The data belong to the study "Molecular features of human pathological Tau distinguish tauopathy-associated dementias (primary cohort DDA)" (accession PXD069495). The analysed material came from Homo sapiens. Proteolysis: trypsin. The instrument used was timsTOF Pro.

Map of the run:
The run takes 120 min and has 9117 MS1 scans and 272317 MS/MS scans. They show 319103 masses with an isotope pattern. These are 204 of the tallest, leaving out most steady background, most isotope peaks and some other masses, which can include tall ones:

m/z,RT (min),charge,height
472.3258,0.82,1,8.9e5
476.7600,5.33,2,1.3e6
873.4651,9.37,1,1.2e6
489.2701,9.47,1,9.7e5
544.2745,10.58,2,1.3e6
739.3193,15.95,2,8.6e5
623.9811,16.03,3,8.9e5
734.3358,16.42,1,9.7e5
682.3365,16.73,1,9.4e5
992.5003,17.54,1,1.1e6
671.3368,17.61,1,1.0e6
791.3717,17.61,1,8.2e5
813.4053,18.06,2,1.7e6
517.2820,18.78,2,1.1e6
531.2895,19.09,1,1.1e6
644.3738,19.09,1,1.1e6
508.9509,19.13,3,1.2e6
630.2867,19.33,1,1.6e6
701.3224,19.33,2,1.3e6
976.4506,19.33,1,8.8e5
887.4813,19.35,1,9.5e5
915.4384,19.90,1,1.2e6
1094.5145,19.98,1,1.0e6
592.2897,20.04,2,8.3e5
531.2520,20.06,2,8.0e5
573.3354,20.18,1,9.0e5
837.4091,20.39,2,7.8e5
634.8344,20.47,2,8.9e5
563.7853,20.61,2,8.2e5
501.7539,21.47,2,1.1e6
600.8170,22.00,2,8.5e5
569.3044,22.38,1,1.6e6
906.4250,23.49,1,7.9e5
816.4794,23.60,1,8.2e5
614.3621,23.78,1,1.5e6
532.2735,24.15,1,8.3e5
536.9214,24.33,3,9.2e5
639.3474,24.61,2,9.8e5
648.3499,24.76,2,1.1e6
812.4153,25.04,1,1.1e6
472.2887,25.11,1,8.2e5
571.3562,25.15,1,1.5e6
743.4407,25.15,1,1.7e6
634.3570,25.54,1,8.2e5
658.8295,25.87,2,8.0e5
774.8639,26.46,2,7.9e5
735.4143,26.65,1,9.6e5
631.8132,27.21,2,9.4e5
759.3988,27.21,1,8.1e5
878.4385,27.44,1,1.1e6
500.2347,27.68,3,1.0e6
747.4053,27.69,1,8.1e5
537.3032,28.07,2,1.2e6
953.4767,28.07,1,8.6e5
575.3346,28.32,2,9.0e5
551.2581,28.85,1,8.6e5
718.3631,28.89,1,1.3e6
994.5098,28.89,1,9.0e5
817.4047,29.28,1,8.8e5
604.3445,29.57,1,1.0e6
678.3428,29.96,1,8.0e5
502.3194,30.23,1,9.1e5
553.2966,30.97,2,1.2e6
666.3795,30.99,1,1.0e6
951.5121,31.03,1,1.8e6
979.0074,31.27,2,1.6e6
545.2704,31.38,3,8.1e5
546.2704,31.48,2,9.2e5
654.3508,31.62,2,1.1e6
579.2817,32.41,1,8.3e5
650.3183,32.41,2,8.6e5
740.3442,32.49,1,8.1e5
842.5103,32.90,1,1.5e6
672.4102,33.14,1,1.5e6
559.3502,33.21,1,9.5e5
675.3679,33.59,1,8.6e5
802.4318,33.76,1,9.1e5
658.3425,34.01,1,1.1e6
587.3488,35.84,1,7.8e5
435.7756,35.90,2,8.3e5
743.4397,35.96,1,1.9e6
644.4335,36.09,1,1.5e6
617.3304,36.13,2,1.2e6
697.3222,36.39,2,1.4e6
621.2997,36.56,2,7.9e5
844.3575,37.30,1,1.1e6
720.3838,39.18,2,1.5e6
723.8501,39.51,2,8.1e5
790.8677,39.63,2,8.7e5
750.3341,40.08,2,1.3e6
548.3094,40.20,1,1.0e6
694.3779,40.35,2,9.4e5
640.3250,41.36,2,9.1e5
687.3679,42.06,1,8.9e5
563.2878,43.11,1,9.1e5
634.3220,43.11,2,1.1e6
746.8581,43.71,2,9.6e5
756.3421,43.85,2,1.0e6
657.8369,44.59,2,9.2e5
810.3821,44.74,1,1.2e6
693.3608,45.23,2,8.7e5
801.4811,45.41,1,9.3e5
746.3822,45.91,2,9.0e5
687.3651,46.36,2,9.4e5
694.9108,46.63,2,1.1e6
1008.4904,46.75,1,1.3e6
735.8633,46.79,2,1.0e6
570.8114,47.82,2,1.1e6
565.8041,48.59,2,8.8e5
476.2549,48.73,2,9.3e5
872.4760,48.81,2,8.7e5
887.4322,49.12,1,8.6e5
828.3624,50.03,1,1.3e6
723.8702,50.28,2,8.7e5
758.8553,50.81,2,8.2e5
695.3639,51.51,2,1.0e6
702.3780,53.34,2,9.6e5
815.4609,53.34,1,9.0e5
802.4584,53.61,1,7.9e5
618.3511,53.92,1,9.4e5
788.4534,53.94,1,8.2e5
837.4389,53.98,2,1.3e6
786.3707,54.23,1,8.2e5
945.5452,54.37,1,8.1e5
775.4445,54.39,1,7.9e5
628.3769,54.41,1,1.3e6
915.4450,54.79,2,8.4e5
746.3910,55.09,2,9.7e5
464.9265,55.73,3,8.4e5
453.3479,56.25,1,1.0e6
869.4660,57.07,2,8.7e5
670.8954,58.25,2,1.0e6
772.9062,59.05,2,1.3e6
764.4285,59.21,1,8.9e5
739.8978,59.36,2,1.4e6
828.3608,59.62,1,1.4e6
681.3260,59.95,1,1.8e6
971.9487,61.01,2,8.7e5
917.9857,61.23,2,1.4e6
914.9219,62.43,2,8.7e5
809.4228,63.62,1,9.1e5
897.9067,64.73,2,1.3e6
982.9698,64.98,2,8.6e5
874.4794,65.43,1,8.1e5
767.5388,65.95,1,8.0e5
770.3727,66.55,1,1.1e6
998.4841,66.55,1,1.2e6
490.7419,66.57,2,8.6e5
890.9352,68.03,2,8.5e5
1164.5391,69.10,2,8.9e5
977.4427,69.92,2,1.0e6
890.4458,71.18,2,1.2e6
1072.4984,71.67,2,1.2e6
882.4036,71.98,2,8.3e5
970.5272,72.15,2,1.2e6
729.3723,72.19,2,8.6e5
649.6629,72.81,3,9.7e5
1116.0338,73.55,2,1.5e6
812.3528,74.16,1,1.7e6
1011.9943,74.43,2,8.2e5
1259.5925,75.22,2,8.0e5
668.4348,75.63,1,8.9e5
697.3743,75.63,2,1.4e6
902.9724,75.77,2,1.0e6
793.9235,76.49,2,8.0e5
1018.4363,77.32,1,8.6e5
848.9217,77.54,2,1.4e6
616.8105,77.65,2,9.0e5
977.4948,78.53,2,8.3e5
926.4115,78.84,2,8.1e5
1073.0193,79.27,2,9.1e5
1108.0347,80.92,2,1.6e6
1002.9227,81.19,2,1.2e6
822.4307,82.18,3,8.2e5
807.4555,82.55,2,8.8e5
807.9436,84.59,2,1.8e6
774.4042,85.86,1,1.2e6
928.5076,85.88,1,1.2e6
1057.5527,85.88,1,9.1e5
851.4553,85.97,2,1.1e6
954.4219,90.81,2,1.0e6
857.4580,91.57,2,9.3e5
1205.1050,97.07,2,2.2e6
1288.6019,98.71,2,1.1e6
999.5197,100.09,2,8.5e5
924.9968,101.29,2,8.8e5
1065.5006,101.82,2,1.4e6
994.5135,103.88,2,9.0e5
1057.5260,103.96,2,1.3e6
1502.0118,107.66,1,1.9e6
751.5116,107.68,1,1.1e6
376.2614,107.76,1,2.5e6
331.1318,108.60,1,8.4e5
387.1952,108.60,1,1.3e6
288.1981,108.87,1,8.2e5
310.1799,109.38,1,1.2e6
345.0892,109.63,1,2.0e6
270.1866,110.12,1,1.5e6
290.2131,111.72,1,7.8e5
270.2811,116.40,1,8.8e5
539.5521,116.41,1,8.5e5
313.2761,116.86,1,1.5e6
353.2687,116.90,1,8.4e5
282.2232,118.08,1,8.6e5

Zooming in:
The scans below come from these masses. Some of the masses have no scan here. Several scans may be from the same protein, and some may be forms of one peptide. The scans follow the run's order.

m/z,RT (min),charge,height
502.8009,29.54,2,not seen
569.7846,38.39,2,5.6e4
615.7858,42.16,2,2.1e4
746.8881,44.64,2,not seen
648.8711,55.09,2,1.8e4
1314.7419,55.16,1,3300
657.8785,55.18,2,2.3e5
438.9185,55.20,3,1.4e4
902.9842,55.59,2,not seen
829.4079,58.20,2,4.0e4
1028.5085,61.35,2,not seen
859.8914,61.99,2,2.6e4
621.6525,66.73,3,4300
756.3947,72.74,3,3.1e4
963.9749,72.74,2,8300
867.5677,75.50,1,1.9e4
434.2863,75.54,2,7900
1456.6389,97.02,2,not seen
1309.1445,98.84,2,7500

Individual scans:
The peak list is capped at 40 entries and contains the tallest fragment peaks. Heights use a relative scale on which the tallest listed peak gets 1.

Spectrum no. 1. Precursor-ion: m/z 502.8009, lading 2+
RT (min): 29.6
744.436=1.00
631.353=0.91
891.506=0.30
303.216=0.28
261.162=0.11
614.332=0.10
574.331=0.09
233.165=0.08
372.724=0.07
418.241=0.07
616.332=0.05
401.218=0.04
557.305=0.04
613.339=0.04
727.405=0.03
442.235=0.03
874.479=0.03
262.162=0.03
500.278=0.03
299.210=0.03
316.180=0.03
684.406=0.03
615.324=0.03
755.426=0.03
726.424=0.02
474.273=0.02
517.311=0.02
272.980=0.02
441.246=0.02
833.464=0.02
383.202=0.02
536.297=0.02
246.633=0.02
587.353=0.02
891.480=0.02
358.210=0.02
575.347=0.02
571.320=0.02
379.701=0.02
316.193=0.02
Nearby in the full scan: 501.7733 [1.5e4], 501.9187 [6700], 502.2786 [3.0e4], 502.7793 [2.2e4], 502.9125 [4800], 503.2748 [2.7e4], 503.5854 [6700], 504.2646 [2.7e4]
Likeliest peptide: IFLGGVDKR
Match confidence: very high
Protein: ADP/ATP translocase 2 (SLC25A5, P05141)
Peak labels:
744.436=1.00 = y7
631.353=0.91 = y6
891.506=0.30 = y8
303.216=0.28 = y2
261.162=0.11 = b2
614.332=0.10 = y6-NH3
574.331=0.09 = y5
233.165=0.08 = a2
372.724=0.07 = y7(2+)
418.241=0.07 = y3
616.332=0.05 = unknown
401.218=0.04 = y3-NH3
557.305=0.04 = y5-NH3
613.339=0.04 = y6-H2O
727.405=0.03 = y7-NH3
442.235=0.03 = unknown
874.479=0.03 = y8-NH3
262.162=0.03 = unknown
500.278=0.03 = y4-NH3
299.210=0.03 = unknown
316.180=0.03 = y6(2+)
684.406=0.03 = unknown
615.324=0.03 = unknown
755.426=0.03 = unknown
726.424=0.02 = y7-H2O
474.273=0.02 = unknown
517.311=0.02 = y4
272.980=0.02 = unknown
441.246=0.02 = unknown
833.464=0.02 = unknown
383.202=0.02 = unknown
536.297=0.02 = unknown
246.633=0.02 = unknown
587.353=0.02 = b6
891.480=0.02 = unknown
358.210=0.02 = unknown
575.347=0.02 = unknown
571.320=0.02 = unknown
379.701=0.02 = unknown
316.193=0.02 = unknown

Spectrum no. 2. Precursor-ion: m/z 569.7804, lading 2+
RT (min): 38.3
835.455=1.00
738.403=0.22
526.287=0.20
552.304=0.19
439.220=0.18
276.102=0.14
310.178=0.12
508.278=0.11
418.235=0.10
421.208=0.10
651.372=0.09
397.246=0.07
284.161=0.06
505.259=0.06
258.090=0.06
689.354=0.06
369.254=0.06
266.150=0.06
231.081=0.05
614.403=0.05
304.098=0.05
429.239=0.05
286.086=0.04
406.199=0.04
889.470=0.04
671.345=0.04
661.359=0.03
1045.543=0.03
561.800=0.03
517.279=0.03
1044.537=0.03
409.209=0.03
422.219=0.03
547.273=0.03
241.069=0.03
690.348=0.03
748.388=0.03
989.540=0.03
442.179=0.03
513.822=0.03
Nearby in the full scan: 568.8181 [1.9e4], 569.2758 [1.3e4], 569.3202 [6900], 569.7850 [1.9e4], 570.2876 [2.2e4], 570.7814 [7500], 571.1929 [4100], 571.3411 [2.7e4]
Likeliest peptide: EC(pam)PSVLEYK
Match confidence: very high
Protein: Phosphoserine aminotransferase (PSAT1, Q9Y617)
Peak labels:
835.455=1.00 = y7
738.403=0.22 = y6
526.287=0.20 = internal PSVLE
552.304=0.19 = y4
439.220=0.18 = y3
276.102=0.14 = a2
310.178=0.12 = y2
508.278=0.11 = unknown
418.235=0.10 = y7(2+)
421.208=0.10 = y3-H2O
651.372=0.09 = y5
397.246=0.07 = internal PSVL
284.161=0.06 = internal PSV
505.259=0.06 = y8(2+)
258.090=0.06 = unknown
689.354=0.06 = internal PSVLEY
369.254=0.06 = unknown
266.150=0.06 = internal PSV-H2O
231.081=0.05 = unknown
614.403=0.05 = unknown
304.098=0.05 = b2
429.239=0.05 = internal SVLE
286.086=0.04 = b2-H2O
406.199=0.04 = internal LEY
889.470=0.04 = unknown
671.345=0.04 = unknown
661.359=0.03 = unknown
1045.543=0.03 = unknown
561.800=0.03 = unknown
517.279=0.03 = unknown
1044.537=0.03 = unknown
409.209=0.03 = unknown
422.219=0.03 = unknown
547.273=0.03 = unknown
241.069=0.03 = unknown
690.348=0.03 = unknown
748.388=0.03 = unknown
989.540=0.03 = unknown
442.179=0.03 = unknown
513.822=0.03 = unknown

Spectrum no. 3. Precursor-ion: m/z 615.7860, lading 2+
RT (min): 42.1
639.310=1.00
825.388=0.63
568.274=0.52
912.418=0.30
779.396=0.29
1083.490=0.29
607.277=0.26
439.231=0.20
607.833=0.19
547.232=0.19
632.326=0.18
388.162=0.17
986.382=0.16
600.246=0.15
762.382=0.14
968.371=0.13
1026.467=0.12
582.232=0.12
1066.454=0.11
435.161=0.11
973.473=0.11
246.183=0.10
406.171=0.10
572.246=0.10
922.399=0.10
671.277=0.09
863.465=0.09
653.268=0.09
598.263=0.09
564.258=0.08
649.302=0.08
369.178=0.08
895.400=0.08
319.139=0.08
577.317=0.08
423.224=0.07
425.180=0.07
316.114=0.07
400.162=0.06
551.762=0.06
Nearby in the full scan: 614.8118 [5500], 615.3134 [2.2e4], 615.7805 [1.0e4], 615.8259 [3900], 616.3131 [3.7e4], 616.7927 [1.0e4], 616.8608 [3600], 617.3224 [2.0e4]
Likeliest peptide: FGNSWAETYR
Match confidence: very high
Protein: Aflatoxin B1 aldehyde reductase member 2 (AKR7A2, O43488)
Peak labels:
639.310=1.00 = y5
825.388=0.63 = y6
568.274=0.52 = y4
912.418=0.30 = y7
779.396=0.29 = unknown
1083.490=0.29 = y9
607.277=0.26 = unknown
439.231=0.20 = y3
607.833=0.19 = unknown
547.232=0.19 = unknown
632.326=0.18 = unknown
388.162=0.17 = b4-H2O
986.382=0.16 = unknown
600.246=0.15 = unknown
762.382=0.14 = unknown
968.371=0.13 = unknown
1026.467=0.12 = y8
582.232=0.12 = unknown
1066.454=0.11 = y9-NH3
435.161=0.11 = unknown
973.473=0.11 = unknown
246.183=0.10 = unknown
406.171=0.10 = b4
572.246=0.10 = unknown
922.399=0.10 = unknown
671.277=0.09 = unknown
863.465=0.09 = unknown
653.268=0.09 = unknown
598.263=0.09 = unknown
564.258=0.08 = unknown
649.302=0.08 = unknown
369.178=0.08 = unknown
895.400=0.08 = y7-NH3
319.139=0.08 = b3
577.317=0.08 = unknown
423.224=0.07 = unknown
425.180=0.07 = unknown
316.114=0.07 = unknown
400.162=0.06 = unknown
551.762=0.06 = unknown

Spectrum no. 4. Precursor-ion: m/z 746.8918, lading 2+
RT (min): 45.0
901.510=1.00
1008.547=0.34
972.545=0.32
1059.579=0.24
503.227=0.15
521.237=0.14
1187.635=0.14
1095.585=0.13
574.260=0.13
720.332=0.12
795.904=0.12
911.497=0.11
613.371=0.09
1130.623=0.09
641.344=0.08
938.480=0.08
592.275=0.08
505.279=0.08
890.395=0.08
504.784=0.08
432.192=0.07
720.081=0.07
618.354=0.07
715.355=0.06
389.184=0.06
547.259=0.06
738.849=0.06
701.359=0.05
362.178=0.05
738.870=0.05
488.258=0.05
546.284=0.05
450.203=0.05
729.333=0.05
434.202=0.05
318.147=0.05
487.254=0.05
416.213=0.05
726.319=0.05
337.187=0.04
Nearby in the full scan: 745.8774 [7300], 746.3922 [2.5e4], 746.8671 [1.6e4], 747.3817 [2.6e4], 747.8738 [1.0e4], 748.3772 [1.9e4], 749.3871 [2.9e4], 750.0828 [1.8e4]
Likeliest peptide: AAYGASAPSVTSAALR
Match confidence: high
Protein: Aflatoxin B1 aldehyde reductase member 2 (AKR7A2, O43488)
Peak labels:
901.510=1.00 = y9
1008.547=0.34 = unknown
972.545=0.32 = y10
1059.579=0.24 = y11
503.227=0.15 = b6-H2O
521.237=0.14 = b6
1187.635=0.14 = y13
1095.585=0.13 = unknown
574.260=0.13 = b7-H2O
720.332=0.12 = unknown
795.904=0.12 = unknown
911.497=0.11 = unknown
613.371=0.09 = unknown
1130.623=0.09 = y12
641.344=0.08 = unknown
938.480=0.08 = unknown
592.275=0.08 = b7
505.279=0.08 = unknown
890.395=0.08 = unknown
504.784=0.08 = unknown
432.192=0.07 = unknown
720.081=0.07 = unknown
618.354=0.07 = y6
715.355=0.06 = unknown
389.184=0.06 = unknown
547.259=0.06 = unknown
738.849=0.06 = unknown
701.359=0.05 = unknown
362.178=0.05 = unknown
738.870=0.05 = unknown
488.258=0.05 = unknown
546.284=0.05 = unknown
450.203=0.05 = unknown
729.333=0.05 = unknown
434.202=0.05 = b5
318.147=0.05 = unknown
487.254=0.05 = unknown
416.213=0.05 = unknown
726.319=0.05 = unknown
337.187=0.04 = unknown

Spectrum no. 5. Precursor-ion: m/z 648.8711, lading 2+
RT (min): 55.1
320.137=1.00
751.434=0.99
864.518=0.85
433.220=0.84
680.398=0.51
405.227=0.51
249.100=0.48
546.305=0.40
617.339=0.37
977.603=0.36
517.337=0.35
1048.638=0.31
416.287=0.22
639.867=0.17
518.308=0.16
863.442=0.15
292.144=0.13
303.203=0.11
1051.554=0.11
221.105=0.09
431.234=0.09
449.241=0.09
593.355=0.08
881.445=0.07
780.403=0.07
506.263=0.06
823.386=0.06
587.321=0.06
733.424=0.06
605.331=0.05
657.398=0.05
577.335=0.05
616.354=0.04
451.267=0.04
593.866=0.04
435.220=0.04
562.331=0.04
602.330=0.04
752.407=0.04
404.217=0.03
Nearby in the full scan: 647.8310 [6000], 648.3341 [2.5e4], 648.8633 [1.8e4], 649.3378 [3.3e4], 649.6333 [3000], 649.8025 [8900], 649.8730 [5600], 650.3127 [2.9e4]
Likeliest peptide: (pyro)-EHALLAYTLGVK
Match confidence: high
Protein: Elongation factor 1-alpha 1 (EEF1A1, P68104) (or a close relative)
Peak labels:
320.137=1.00 = b3
751.434=0.99 = y7
864.518=0.85 = y8
433.220=0.84 = b4
680.398=0.51 = y6
405.227=0.51 = a4
249.100=0.48 = b2
546.305=0.40 = b5
617.339=0.37 = b6
977.603=0.36 = y9
517.337=0.35 = y5
1048.638=0.31 = y10
416.287=0.22 = y4
639.867=0.17 = parent-H2O(2+)
518.308=0.16 = a5
863.442=0.15 = b8-H2O
292.144=0.13 = a3
303.203=0.11 = y3
1051.554=0.11 = b10
221.105=0.09 = a2
431.234=0.09 = unknown
449.241=0.09 = internal LAYT
593.355=0.08 = y11(2+)
881.445=0.07 = b8
780.403=0.07 = b7
506.263=0.06 = unknown
823.386=0.06 = unknown
587.321=0.06 = unknown
733.424=0.06 = y7-H2O
605.331=0.05 = unknown
657.398=0.05 = unknown
577.335=0.05 = unknown
616.354=0.04 = unknown
451.267=0.04 = unknown
593.866=0.04 = unknown
435.220=0.04 = unknown
562.331=0.04 = unknown
602.330=0.04 = unknown
752.407=0.04 = a7
404.217=0.03 = unknown

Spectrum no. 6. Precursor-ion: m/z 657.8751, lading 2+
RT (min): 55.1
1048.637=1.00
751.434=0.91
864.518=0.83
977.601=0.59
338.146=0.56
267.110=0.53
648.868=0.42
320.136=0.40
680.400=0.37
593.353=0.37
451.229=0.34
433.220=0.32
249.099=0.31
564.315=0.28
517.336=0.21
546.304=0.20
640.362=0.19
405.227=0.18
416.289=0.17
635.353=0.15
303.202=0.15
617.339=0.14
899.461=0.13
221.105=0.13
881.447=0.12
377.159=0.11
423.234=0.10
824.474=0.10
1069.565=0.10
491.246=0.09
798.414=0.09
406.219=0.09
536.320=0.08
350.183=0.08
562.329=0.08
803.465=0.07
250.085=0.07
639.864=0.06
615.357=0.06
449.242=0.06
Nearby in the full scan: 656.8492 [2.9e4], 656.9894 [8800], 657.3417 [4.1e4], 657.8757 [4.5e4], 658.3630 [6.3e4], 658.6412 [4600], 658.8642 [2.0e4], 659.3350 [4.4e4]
Compared with scan 5, the neutral mass is about 18.01 Da heavier. The peaks in common include that scan's y4, y5, y6, y7, y8, y9, y10 and y11(2+). Shifted by that mass: scan 5's b2 to 267.110, b3 to 338.146, b4 to 451.229, b5 to 564.315, b6 to 635.353.
Likeliest peptide: EHALLAYTLGVK
Match confidence: very high
Protein: Elongation factor 1-alpha 1 (EEF1A1, P68104) (or a close relative)
Peak labels:
1048.637=1.00 = y10
751.434=0.91 = y7
864.518=0.83 = y8
977.601=0.59 = y9
338.146=0.56 = b3
267.110=0.53 = b2
648.868=0.42 = parent-H2O(2+)
320.136=0.40 = b3-H2O
680.400=0.37 = y6
593.353=0.37 = y11(2+)
451.229=0.34 = b4
433.220=0.32 = b4-H2O
249.099=0.31 = b2-H2O
564.315=0.28 = b5
517.336=0.21 = y5
546.304=0.20 = b5-H2O
640.362=0.19 = unknown
405.227=0.18 = unknown
416.289=0.17 = y4
635.353=0.15 = b6
303.202=0.15 = y3
617.339=0.14 = b6-H2O
899.461=0.13 = b8
221.105=0.13 = unknown
881.447=0.12 = b8-H2O
377.159=0.11 = unknown
423.234=0.10 = a4
824.474=0.10 = unknown
1069.565=0.10 = b10
491.246=0.09 = unknown
798.414=0.09 = b7
406.219=0.09 = unknown
536.320=0.08 = a5
350.183=0.08 = unknown
562.329=0.08 = unknown
803.465=0.07 = unknown
250.085=0.07 = unknown
639.864=0.06 = unknown
615.357=0.06 = unknown
449.242=0.06 = internal LAYT

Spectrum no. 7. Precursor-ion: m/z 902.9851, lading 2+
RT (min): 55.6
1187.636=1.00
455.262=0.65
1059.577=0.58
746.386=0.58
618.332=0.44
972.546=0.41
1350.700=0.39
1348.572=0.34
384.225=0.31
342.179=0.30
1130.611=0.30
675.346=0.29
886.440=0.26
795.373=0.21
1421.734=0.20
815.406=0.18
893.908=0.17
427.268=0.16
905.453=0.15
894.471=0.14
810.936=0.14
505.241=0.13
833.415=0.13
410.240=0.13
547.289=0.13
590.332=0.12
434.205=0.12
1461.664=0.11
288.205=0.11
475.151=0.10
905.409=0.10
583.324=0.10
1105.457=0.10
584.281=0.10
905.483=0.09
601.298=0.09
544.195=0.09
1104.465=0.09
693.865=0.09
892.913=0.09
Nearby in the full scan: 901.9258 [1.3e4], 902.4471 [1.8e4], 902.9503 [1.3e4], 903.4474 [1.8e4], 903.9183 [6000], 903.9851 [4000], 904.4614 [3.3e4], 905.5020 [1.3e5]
Compared with scan 4, this peptide measures about 312.19 Da heavier. Recurring here: that scan's y10, y11, y12 and y13. Moved by the same mass: that scan's b5 to 746.386 (b8 here), b6 to 833.415 (b9 here).
Likeliest peptide: ALQAAYGASAPSVTSAALR
Match confidence: high
Protein: Aflatoxin B1 aldehyde reductase member 2 (AKR7A2, O43488)
Peak labels:
1187.636=1.00 = y13
455.262=0.65 = b5
1059.577=0.58 = y11
746.386=0.58 = b8
618.332=0.44 = b6
972.546=0.41 = y10
1350.700=0.39 = y14
1348.572=0.34 = unknown
384.225=0.31 = b4
342.179=0.30 = unknown
1130.611=0.30 = y12
675.346=0.29 = b7
886.440=0.26 = b10-H2O
795.373=0.21 = unknown
1421.734=0.20 = y15
815.406=0.18 = b9-H2O
893.908=0.17 = unknown
427.268=0.16 = a5
905.453=0.15 = unknown
894.471=0.14 = parent-NH3(2+)
810.936=0.14 = unknown
505.241=0.13 = unknown
833.415=0.13 = b9
410.240=0.13 = unknown
547.289=0.13 = unknown
590.332=0.12 = a6
434.205=0.12 = internal QAAY
1461.664=0.11 = unknown
288.205=0.11 = y2
475.151=0.10 = unknown
905.409=0.10 = unknown
583.324=0.10 = unknown
1105.457=0.10 = unknown
584.281=0.10 = unknown
905.483=0.09 = unknown
601.298=0.09 = b6-NH3
544.195=0.09 = unknown
1104.465=0.09 = unknown
693.865=0.09 = unknown
892.913=0.09 = unknown

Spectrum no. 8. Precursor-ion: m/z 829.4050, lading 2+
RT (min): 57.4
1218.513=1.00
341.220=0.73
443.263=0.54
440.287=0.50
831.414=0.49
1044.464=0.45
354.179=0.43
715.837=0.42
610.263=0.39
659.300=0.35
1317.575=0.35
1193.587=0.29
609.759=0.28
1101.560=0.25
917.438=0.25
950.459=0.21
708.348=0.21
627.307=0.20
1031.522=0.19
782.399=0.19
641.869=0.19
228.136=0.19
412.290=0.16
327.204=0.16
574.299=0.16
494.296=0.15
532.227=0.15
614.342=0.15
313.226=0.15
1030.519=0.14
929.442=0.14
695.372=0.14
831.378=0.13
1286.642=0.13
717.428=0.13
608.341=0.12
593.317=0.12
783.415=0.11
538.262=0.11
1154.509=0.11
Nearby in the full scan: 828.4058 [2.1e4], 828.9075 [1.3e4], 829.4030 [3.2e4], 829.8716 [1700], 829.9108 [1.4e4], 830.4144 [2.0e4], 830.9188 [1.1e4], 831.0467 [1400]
Likeliest peptide: GAVLVC(pam)DM(ox)SSNFLSK
Match confidence: very high
Protein: Phosphoserine aminotransferase (PSAT1, Q9Y617)
Peak labels:
1218.513=1.00 = y10
341.220=0.73 = b4
443.263=0.54 = unknown
440.287=0.50 = b5
831.414=0.49 = unknown
1044.464=0.45 = y9
354.179=0.43 = unknown
715.837=0.42 = y12(2+)
610.263=0.39 = y10(2+) M+1
659.300=0.35 = y11(2+)
1317.575=0.35 = y11
1193.587=0.29 = unknown
609.759=0.28 = y10(2+)
1101.560=0.25 = unknown
917.438=0.25 = unknown
950.459=0.21 = unknown
708.348=0.21 = unknown
627.307=0.20 = unknown
1031.522=0.19 = unknown
782.399=0.19 = y7
641.869=0.19 = unknown
228.136=0.19 = b3
412.290=0.16 = a5
327.204=0.16 = unknown
574.299=0.16 = unknown
494.296=0.15 = y4
532.227=0.15 = unknown
614.342=0.15 = b6
313.226=0.15 = a4
1030.519=0.14 = unknown
929.442=0.14 = y8
695.372=0.14 = y6
831.378=0.13 = unknown
1286.642=0.13 = unknown
717.428=0.13 = unknown
608.341=0.12 = y5
593.317=0.12 = unknown
783.415=0.11 = unknown
538.262=0.11 = unknown
1154.509=0.11 = y10-CH4SO

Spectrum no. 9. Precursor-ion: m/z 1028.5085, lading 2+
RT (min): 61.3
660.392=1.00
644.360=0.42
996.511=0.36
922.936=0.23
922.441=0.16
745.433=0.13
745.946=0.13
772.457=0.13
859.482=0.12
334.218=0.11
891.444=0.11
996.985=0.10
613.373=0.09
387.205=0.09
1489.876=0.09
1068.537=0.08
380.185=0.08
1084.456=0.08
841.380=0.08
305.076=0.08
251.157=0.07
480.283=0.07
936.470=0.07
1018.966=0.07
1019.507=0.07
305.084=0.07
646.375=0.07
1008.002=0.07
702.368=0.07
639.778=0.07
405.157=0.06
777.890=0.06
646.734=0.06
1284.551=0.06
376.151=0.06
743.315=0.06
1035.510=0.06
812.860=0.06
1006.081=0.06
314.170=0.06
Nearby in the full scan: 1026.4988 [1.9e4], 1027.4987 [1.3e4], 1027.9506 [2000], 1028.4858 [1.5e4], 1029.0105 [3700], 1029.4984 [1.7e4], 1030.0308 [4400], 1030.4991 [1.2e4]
Likeliest peptide: LVC(pam)DM(ox)SSNFLSKPVDVSK
Match confidence: high
Protein: Phosphoserine aminotransferase (PSAT1, Q9Y617)
Peak labels:
660.392=1.00 = unknown
644.360=0.42 = y6
996.511=0.36 = parent-CH4SO(2+)
922.936=0.23 = y16(2+) M+1
922.441=0.16 = y16(2+)
745.433=0.13 = unknown
745.946=0.13 = unknown
772.457=0.13 = y7
859.482=0.12 = y8
334.218=0.11 = unknown
891.444=0.11 = unknown
996.985=0.10 = unknown
613.373=0.09 = unknown
387.205=0.09 = b3
1489.876=0.09 = unknown
1068.537=0.08 = unknown
380.185=0.08 = unknown
1084.456=0.08 = b9
841.380=0.08 = unknown
305.076=0.08 = unknown
251.157=0.07 = unknown
480.283=0.07 = unknown
936.470=0.07 = unknown
1018.966=0.07 = unknown
1019.507=0.07 = parent-H2O(2+)
305.084=0.07 = unknown
646.375=0.07 = unknown
1008.002=0.07 = unknown
702.368=0.07 = unknown
639.778=0.07 = unknown
405.157=0.06 = unknown
777.890=0.06 = y14(2+)
646.734=0.06 = unknown
1284.551=0.06 = b11
376.151=0.06 = unknown
743.315=0.06 = unknown
1035.510=0.06 = unknown
812.860=0.06 = unknown
1006.081=0.06 = unknown
314.170=0.06 = internal VDV

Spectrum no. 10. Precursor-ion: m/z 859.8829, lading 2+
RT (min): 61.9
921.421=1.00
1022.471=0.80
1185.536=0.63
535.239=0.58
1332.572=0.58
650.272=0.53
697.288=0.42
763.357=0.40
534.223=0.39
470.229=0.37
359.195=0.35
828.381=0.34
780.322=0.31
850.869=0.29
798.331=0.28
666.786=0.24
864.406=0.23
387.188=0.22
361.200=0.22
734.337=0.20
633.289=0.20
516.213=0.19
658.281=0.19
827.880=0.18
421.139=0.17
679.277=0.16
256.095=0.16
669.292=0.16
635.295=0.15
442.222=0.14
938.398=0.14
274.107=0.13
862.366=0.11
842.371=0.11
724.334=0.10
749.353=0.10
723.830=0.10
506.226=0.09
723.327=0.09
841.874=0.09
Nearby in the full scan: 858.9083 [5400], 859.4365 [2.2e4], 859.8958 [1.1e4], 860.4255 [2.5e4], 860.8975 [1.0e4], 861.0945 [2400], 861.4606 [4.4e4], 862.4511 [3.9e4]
Likeliest peptide: GTDIM(ox)YTGTLDC(pam)WR
Match confidence: very high
Protein: ADP/ATP translocase 2 (SLC25A5, P05141)
Peak labels:
921.421=1.00 = y7
1022.471=0.80 = y8
1185.536=0.63 = y9
535.239=0.58 = y3
1332.572=0.58 = y10
650.272=0.53 = y4
697.288=0.42 = b6
763.357=0.40 = y5
534.223=0.39 = b5
470.229=0.37 = unknown
359.195=0.35 = a4
828.381=0.34 = parent-CH4SO(2+) M+1
780.322=0.31 = b7-H2O
850.869=0.29 = parent-H2O(2+)
798.331=0.28 = b7
666.786=0.24 = y10(2+)
864.406=0.23 = y6
387.188=0.22 = b4
361.200=0.22 = y2
734.337=0.20 = b7-CH4SO
633.289=0.20 = b6-CH4SO
516.213=0.19 = b5-H2O
658.281=0.19 = y10-NH3(2+)
827.880=0.18 = parent-CH4SO(2+)
421.139=0.17 = unknown
679.277=0.16 = b6-H2O
256.095=0.16 = b3-H2O
669.292=0.16 = a6
635.295=0.15 = unknown
442.222=0.14 = unknown
938.398=0.14 = b9-H2O
274.107=0.13 = b3
862.366=0.11 = unknown
842.371=0.11 = unknown
724.334=0.10 = y11(2+) M+2
749.353=0.10 = unknown
723.830=0.10 = y11(2+) M+1
506.226=0.09 = a5
723.327=0.09 = y11(2+)
841.874=0.09 = unknown

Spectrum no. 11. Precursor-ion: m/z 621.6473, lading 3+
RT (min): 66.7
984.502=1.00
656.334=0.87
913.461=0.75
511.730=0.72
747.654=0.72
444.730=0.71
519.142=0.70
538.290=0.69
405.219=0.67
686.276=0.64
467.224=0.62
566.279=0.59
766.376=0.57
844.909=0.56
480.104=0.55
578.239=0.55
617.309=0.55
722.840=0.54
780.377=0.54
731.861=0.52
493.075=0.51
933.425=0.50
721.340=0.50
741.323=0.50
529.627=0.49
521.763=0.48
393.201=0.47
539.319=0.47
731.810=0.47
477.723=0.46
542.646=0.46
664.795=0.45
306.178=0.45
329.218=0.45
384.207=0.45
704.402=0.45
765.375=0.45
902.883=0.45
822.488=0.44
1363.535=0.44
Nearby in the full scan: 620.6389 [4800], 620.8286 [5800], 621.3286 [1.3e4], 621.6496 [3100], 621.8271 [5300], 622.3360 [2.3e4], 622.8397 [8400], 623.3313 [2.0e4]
Likeliest peptide: YGALVNNFAAWDHVSAK
Match confidence: high
Protein: 5-cytosine rRNA methyltransferase NSUN4 (NSUN4, Q96CB9)
Peak labels:
984.502=1.00 = y9
656.334=0.87 = y6
913.461=0.75 = y8
511.730=0.72 = unknown
747.654=0.72 = unknown
444.730=0.71 = unknown
519.142=0.70 = unknown
538.290=0.69 = unknown
405.219=0.67 = b4
686.276=0.64 = unknown
467.224=0.62 = unknown
566.279=0.59 = y10(2+)
766.376=0.57 = unknown
844.909=0.56 = unknown
480.104=0.55 = unknown
578.239=0.55 = unknown
617.309=0.55 = unknown
722.840=0.54 = unknown
780.377=0.54 = unknown
731.861=0.52 = unknown
493.075=0.51 = unknown
933.425=0.50 = unknown
721.340=0.50 = b13-H2O(2+)
741.323=0.50 = unknown
529.627=0.49 = unknown
521.763=0.48 = unknown
393.201=0.47 = unknown
539.319=0.47 = unknown
731.810=0.47 = unknown
477.723=0.46 = unknown
542.646=0.46 = unknown
664.795=0.45 = unknown
306.178=0.45 = unknown
329.218=0.45 = unknown
384.207=0.45 = unknown
704.402=0.45 = unknown
765.375=0.45 = unknown
902.883=0.45 = unknown
822.488=0.44 = unknown
1363.535=0.44 = unknown

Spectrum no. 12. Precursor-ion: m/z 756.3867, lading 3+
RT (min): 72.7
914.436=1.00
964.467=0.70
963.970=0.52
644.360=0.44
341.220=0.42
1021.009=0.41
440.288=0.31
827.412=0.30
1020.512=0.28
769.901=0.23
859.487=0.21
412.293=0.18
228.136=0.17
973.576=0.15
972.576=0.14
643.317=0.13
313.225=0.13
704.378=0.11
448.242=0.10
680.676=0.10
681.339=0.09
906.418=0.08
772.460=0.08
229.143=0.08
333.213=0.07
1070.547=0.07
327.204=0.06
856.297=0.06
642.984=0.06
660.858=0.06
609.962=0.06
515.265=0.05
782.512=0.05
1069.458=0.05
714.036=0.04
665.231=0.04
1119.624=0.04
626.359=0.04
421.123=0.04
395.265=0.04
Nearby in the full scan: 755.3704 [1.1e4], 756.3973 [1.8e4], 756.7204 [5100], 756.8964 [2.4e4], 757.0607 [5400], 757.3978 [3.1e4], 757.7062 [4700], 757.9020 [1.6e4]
Against scan 9, the neutral mass is about 211.14 Da heavier. Recurring here: scan 9's y6, y7 and y8.
Likeliest peptide: GAVLVC(pam)DMSSNFLSKPVDVSK
Match confidence: very high
Protein: Phosphoserine aminotransferase (PSAT1, Q9Y617)
Peak labels:
914.436=1.00 = y16(2+)
964.467=0.70 = y17(2+) M+1
963.970=0.52 = y17(2+)
644.360=0.44 = y6
341.220=0.42 = b4
1021.009=0.41 = y18(2+) M+1
440.288=0.31 = b5
827.412=0.30 = y15(2+)
1020.512=0.28 = y18(2+)
769.901=0.23 = y14(2+)
859.487=0.21 = y8
412.293=0.18 = a5
228.136=0.17 = b3
973.576=0.15 = y9 M+1
972.576=0.14 = y9
643.317=0.13 = unknown
313.225=0.13 = a4
704.378=0.11 = y13(2+)
448.242=0.10 = y4
680.676=0.10 = y18(3+)
681.339=0.09 = unknown
906.418=0.08 = unknown
772.460=0.08 = y7
229.143=0.08 = unknown
333.213=0.07 = y3
1070.547=0.07 = unknown
327.204=0.06 = unknown
856.297=0.06 = unknown
642.984=0.06 = unknown
660.858=0.06 = y12(2+)
609.962=0.06 = unknown
515.265=0.05 = unknown
782.512=0.05 = unknown
1069.458=0.05 = unknown
714.036=0.04 = unknown
665.231=0.04 = unknown
1119.624=0.04 = unknown
626.359=0.04 = y6-H2O
421.123=0.04 = internal C(pam)DM
395.265=0.04 = unknown

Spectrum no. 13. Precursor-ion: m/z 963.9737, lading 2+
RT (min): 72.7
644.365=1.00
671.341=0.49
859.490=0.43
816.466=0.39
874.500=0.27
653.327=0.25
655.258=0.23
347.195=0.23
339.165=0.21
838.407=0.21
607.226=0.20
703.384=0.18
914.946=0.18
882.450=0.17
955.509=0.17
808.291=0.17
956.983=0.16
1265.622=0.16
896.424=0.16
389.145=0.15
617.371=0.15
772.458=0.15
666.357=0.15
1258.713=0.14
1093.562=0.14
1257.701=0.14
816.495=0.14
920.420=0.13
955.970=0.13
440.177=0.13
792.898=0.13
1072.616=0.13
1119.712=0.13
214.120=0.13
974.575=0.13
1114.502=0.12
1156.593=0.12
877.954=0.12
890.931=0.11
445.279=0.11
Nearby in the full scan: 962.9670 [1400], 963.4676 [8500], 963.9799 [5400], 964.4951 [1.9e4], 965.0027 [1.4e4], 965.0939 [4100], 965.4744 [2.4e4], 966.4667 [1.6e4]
Compared with scan 12, the neutral mass is about 340.21 Da lighter. The two peak together, so the shorter may have broken off the longer in the ion source. The peaks in common include that scan's y6, y7 and y8.
Likeliest peptide: VC(pam)DMSSNFLSKPVDVSK
Match confidence: moderate
Protein: Phosphoserine aminotransferase (PSAT1, Q9Y617), if the peptide is right
Peak labels:
644.365=1.00 = y6
671.341=0.49 = unknown
859.490=0.43 = y8
816.466=0.39 = unknown
874.500=0.27 = unknown
653.327=0.25 = unknown
655.258=0.23 = unknown
347.195=0.23 = unknown
339.165=0.21 = unknown
838.407=0.21 = b15-H2O(2+)
607.226=0.20 = b5
703.384=0.18 = unknown
914.946=0.18 = unknown
882.450=0.17 = unknown
955.509=0.17 = unknown
808.291=0.17 = b7
956.983=0.16 = unknown
1265.622=0.16 = unknown
896.424=0.16 = unknown
389.145=0.15 = b3
617.371=0.15 = unknown
772.458=0.15 = y7
666.357=0.15 = unknown
1258.713=0.14 = unknown
1093.562=0.14 = unknown
1257.701=0.14 = unknown
816.495=0.14 = unknown
920.420=0.13 = unknown
955.970=0.13 = unknown
440.177=0.13 = unknown
792.898=0.13 = unknown
1072.616=0.13 = unknown
1119.712=0.13 = unknown
214.120=0.13 = unknown
974.575=0.13 = unknown
1114.502=0.12 = unknown
1156.593=0.12 = unknown
877.954=0.12 = unknown
890.931=0.11 = b16(2+)
445.279=0.11 = unknown

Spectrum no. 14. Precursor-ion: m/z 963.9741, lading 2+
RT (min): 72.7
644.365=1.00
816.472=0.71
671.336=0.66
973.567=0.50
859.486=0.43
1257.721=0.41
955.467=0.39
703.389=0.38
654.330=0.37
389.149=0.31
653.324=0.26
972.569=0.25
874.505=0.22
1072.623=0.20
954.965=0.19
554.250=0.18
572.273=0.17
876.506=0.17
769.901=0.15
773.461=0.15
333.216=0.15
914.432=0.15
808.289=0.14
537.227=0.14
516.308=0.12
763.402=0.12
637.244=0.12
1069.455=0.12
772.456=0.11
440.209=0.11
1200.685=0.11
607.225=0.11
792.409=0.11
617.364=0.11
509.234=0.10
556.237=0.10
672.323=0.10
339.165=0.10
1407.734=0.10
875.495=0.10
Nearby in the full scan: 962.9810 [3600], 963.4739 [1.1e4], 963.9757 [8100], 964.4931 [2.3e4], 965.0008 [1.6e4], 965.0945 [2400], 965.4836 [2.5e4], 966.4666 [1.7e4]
Compared with scan 12, this peptide measures about 340.20 Da lighter. The two peak together, so the shorter may have broken off the longer in the ion source. Shared peaks include scan 12's y3, y6, y7, y8, y9, y14(2+) and y16(2+).
Likeliest peptide: VC(pam)DMSSNFLSKPVDVSK
Match confidence: very high
Protein: Phosphoserine aminotransferase (PSAT1, Q9Y617)
Peak labels:
644.365=1.00 = y6
816.472=0.71 = unknown
671.336=0.66 = unknown
973.567=0.50 = unknown
859.486=0.43 = y8
1257.721=0.41 = unknown
955.467=0.39 = parent-NH3(2+)
703.389=0.38 = unknown
654.330=0.37 = unknown
389.149=0.31 = b3
653.324=0.26 = unknown
972.569=0.25 = y9
874.505=0.22 = unknown
1072.623=0.20 = unknown
954.965=0.19 = parent-H2O(2+)
554.250=0.18 = unknown
572.273=0.17 = unknown
876.506=0.17 = unknown
769.901=0.15 = y14(2+)
773.461=0.15 = unknown
333.216=0.15 = y3
914.432=0.15 = y16(2+)
808.289=0.14 = b7
537.227=0.14 = unknown
516.308=0.12 = unknown
763.402=0.12 = unknown
637.244=0.12 = unknown
1069.455=0.12 = unknown
772.456=0.11 = y7
440.209=0.11 = unknown
1200.685=0.11 = unknown
607.225=0.11 = b5
792.409=0.11 = unknown
617.364=0.11 = unknown
509.234=0.10 = unknown
556.237=0.10 = unknown
672.323=0.10 = unknown
339.165=0.10 = unknown
1407.734=0.10 = y13
875.495=0.10 = unknown

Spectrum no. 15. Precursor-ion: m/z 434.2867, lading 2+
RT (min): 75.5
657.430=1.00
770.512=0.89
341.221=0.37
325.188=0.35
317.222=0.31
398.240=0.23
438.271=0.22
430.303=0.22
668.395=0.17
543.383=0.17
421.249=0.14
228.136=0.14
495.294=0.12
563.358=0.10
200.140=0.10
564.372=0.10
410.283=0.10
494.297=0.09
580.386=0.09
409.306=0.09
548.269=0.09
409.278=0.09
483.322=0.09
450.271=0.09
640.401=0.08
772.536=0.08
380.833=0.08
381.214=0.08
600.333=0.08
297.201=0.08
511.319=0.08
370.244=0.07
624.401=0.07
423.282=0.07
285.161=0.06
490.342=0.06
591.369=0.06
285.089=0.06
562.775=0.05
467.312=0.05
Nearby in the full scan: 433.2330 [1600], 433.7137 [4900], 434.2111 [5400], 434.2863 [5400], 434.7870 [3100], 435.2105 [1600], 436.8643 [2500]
Likeliest peptide: PLNLIGLK
Match confidence: very high
Protein: Phosphoserine aminotransferase (PSAT1, Q9Y617)
Peak labels:
657.430=1.00 = y6
770.512=0.89 = y7
341.221=0.37 = internal LNL
325.188=0.35 = b3
317.222=0.31 = y3
398.240=0.23 = internal NLIG
438.271=0.22 = b4
430.303=0.22 = y4
668.395=0.17 = unknown
543.383=0.17 = y5
421.249=0.14 = b4-NH3
228.136=0.14 = internal LN
495.294=0.12 = unknown
563.358=0.10 = unknown
200.140=0.10 = internal LN-CO
564.372=0.10 = unknown
410.283=0.10 = unknown
494.297=0.09 = unknown
580.386=0.09 = unknown
409.306=0.09 = unknown
548.269=0.09 = unknown
409.278=0.09 = unknown
483.322=0.09 = unknown
450.271=0.09 = unknown
640.401=0.08 = y6-NH3
772.536=0.08 = unknown
380.833=0.08 = unknown
381.214=0.08 = unknown
600.333=0.08 = unknown
297.201=0.08 = unknown
511.319=0.08 = unknown
370.244=0.07 = unknown
624.401=0.07 = unknown
423.282=0.07 = unknown
285.161=0.06 = unknown
490.342=0.06 = unknown
591.369=0.06 = unknown
285.089=0.06 = unknown
562.775=0.05 = unknown
467.312=0.05 = unknown

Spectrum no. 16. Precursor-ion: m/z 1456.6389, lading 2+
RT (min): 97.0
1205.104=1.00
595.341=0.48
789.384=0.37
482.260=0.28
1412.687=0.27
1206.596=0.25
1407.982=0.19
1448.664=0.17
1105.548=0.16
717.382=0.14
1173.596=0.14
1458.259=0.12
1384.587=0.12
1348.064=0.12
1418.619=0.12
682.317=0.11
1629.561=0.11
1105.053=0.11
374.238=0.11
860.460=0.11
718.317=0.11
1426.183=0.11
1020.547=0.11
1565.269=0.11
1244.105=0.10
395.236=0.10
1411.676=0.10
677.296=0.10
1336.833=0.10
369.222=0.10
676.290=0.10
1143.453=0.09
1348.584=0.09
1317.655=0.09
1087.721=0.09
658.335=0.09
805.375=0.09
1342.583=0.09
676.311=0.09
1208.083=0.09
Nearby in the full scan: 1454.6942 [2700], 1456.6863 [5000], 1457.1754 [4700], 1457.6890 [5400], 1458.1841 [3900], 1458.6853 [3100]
Likeliest peptide: FAENDVIGC(pam)FADFEC(pam)GNDVELSFTK
Match confidence: low
Protein: Heterogeneous nuclear ribonucleoprotein U-like protein 1 (HNRNPUL1, Q9BUJ2), if the peptide is right
Peak labels:
1205.104=1.00 = unknown
595.341=0.48 = y5
789.384=0.37 = b7
482.260=0.28 = y4
1412.687=0.27 = unknown
1206.596=0.25 = unknown
1407.982=0.19 = unknown
1448.664=0.17 = unknown
1105.548=0.16 = unknown
717.382=0.14 = unknown
1173.596=0.14 = unknown
1458.259=0.12 = unknown
1384.587=0.12 = unknown
1348.064=0.12 = unknown
1418.619=0.12 = unknown
682.317=0.11 = unknown
1629.561=0.11 = unknown
1105.053=0.11 = unknown
374.238=0.11 = unknown
860.460=0.11 = unknown
718.317=0.11 = unknown
1426.183=0.11 = unknown
1020.547=0.11 = unknown
1565.269=0.11 = unknown
1244.105=0.10 = unknown
395.236=0.10 = y3
1411.676=0.10 = unknown
677.296=0.10 = unknown
1336.833=0.10 = unknown
369.222=0.10 = unknown
676.290=0.10 = b6
1143.453=0.09 = unknown
1348.584=0.09 = unknown
1317.655=0.09 = unknown
1087.721=0.09 = unknown
658.335=0.09 = unknown
805.375=0.09 = unknown
1342.583=0.09 = unknown
676.311=0.09 = unknown
1208.083=0.09 = unknown

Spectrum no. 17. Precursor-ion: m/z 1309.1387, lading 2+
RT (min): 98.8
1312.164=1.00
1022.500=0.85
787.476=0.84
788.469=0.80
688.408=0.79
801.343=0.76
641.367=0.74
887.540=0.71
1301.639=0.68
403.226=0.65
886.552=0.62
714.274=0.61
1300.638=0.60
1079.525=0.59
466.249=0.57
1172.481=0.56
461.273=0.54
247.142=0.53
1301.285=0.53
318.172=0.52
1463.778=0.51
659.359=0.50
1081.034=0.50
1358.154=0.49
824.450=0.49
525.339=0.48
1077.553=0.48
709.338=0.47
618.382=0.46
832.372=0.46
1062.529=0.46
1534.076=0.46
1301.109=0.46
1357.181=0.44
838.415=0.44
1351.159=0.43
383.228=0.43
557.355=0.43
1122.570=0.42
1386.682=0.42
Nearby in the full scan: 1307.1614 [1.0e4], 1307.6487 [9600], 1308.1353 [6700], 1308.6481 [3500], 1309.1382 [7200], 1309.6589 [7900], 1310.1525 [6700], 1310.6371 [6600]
Likeliest peptide: FVELGLSNYASWEVAEIC(pam)TLC(pam)K
Match confidence: low
Protein: Aflatoxin B1 aldehyde reductase member 2 (AKR7A2, O43488), if the peptide is right
Peak labels:
1312.164=1.00 = unknown
1022.500=0.85 = y8
787.476=0.84 = unknown
788.469=0.80 = unknown
688.408=0.79 = unknown
801.343=0.76 = unknown
641.367=0.74 = b6-H2O
887.540=0.71 = unknown
1301.639=0.68 = unknown
403.226=0.65 = unknown
886.552=0.62 = unknown
714.274=0.61 = unknown
1300.638=0.60 = parent-NH3(2+)
1079.525=0.59 = unknown
466.249=0.57 = unknown
1172.481=0.56 = unknown
461.273=0.54 = unknown
247.142=0.53 = b2
1301.285=0.53 = unknown
318.172=0.52 = unknown
1463.778=0.51 = unknown
659.359=0.50 = unknown
1081.034=0.50 = unknown
1358.154=0.49 = unknown
824.450=0.49 = unknown
525.339=0.48 = unknown
1077.553=0.48 = unknown
709.338=0.47 = y5
618.382=0.46 = unknown
832.372=0.46 = unknown
1062.529=0.46 = unknown
1534.076=0.46 = unknown
1301.109=0.46 = unknown
1357.181=0.44 = unknown
838.415=0.44 = unknown
1351.159=0.43 = unknown
383.228=0.43 = unknown
557.355=0.43 = unknown
1122.570=0.42 = unknown
1386.682=0.42 = unknown

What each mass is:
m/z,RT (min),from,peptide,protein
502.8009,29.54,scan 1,IFLGGVDKR,SLC25A5
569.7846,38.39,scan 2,EC(pam)PSVLEYK,PSAT1
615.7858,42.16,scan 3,FGNSWAETYR,AKR7A2
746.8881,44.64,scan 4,AAYGASAPSVTSAALR,AKR7A2
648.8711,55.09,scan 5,(pyro)-EHALLAYTLGVK,EEF1A1 (or a close relative)
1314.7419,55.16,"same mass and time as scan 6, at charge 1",EHALLAYTLGVK,EEF1A1 (or a close relative)
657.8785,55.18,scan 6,EHALLAYTLGVK,EEF1A1 (or a close relative)
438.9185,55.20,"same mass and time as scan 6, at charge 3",EHALLAYTLGVK,EEF1A1 (or a close relative)
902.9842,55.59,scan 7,ALQAAYGASAPSVTSAALR,AKR7A2
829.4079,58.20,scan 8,GAVLVC(pam)DM(ox)SSNFLSK,PSAT1
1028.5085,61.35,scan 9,LVC(pam)DM(ox)SSNFLSKPVDVSK,PSAT1
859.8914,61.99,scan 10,GTDIM(ox)YTGTLDC(pam)WR,SLC25A5
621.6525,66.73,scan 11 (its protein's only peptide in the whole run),YGALVNNFAAWDHVSAK,NSUN4 (rests on one peptide)
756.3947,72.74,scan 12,GAVLVC(pam)DMSSNFLSKPVDVSK,PSAT1
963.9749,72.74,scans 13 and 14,VC(pam)DMSSNFLSKPVDVSK,PSAT1
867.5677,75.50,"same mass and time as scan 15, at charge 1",PLNLIGLK,PSAT1
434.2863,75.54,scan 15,PLNLIGLK,PSAT1
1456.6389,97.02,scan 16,FAENDVIGC(pam)FADFEC(pam)GNDVELSFTK (uncertain),"HNRNPUL1, if the peptide is right"
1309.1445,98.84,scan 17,FVELGLSNYASWEVAEIC(pam)TLC(pam)K (uncertain),"AKR7A2, if the peptide is right"

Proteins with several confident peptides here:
- Scans 1 and 10: 2 peptides of ADP/ATP translocase 2 (SLC25A5, P05141). These scans cover residues 98-106 and 246-259 of its 298 residues.
- Scans 2, 8, 9, 12, 14 and 15: 6 peptides of Phosphoserine aminotransferase (PSAT1, Q9Y617). These scans cover residues 87-94, 170-190 and 223-231 of its 370 residues. Scan 13 may belong here too.
- Scans 3, 4 and 7: 3 peptides of Aflatoxin B1 aldehyde reductase member 2 (AKR7A2, O43488). These scans cover residues 252-261 and 279-297 of its 359 residues. Scan 17 may belong here too.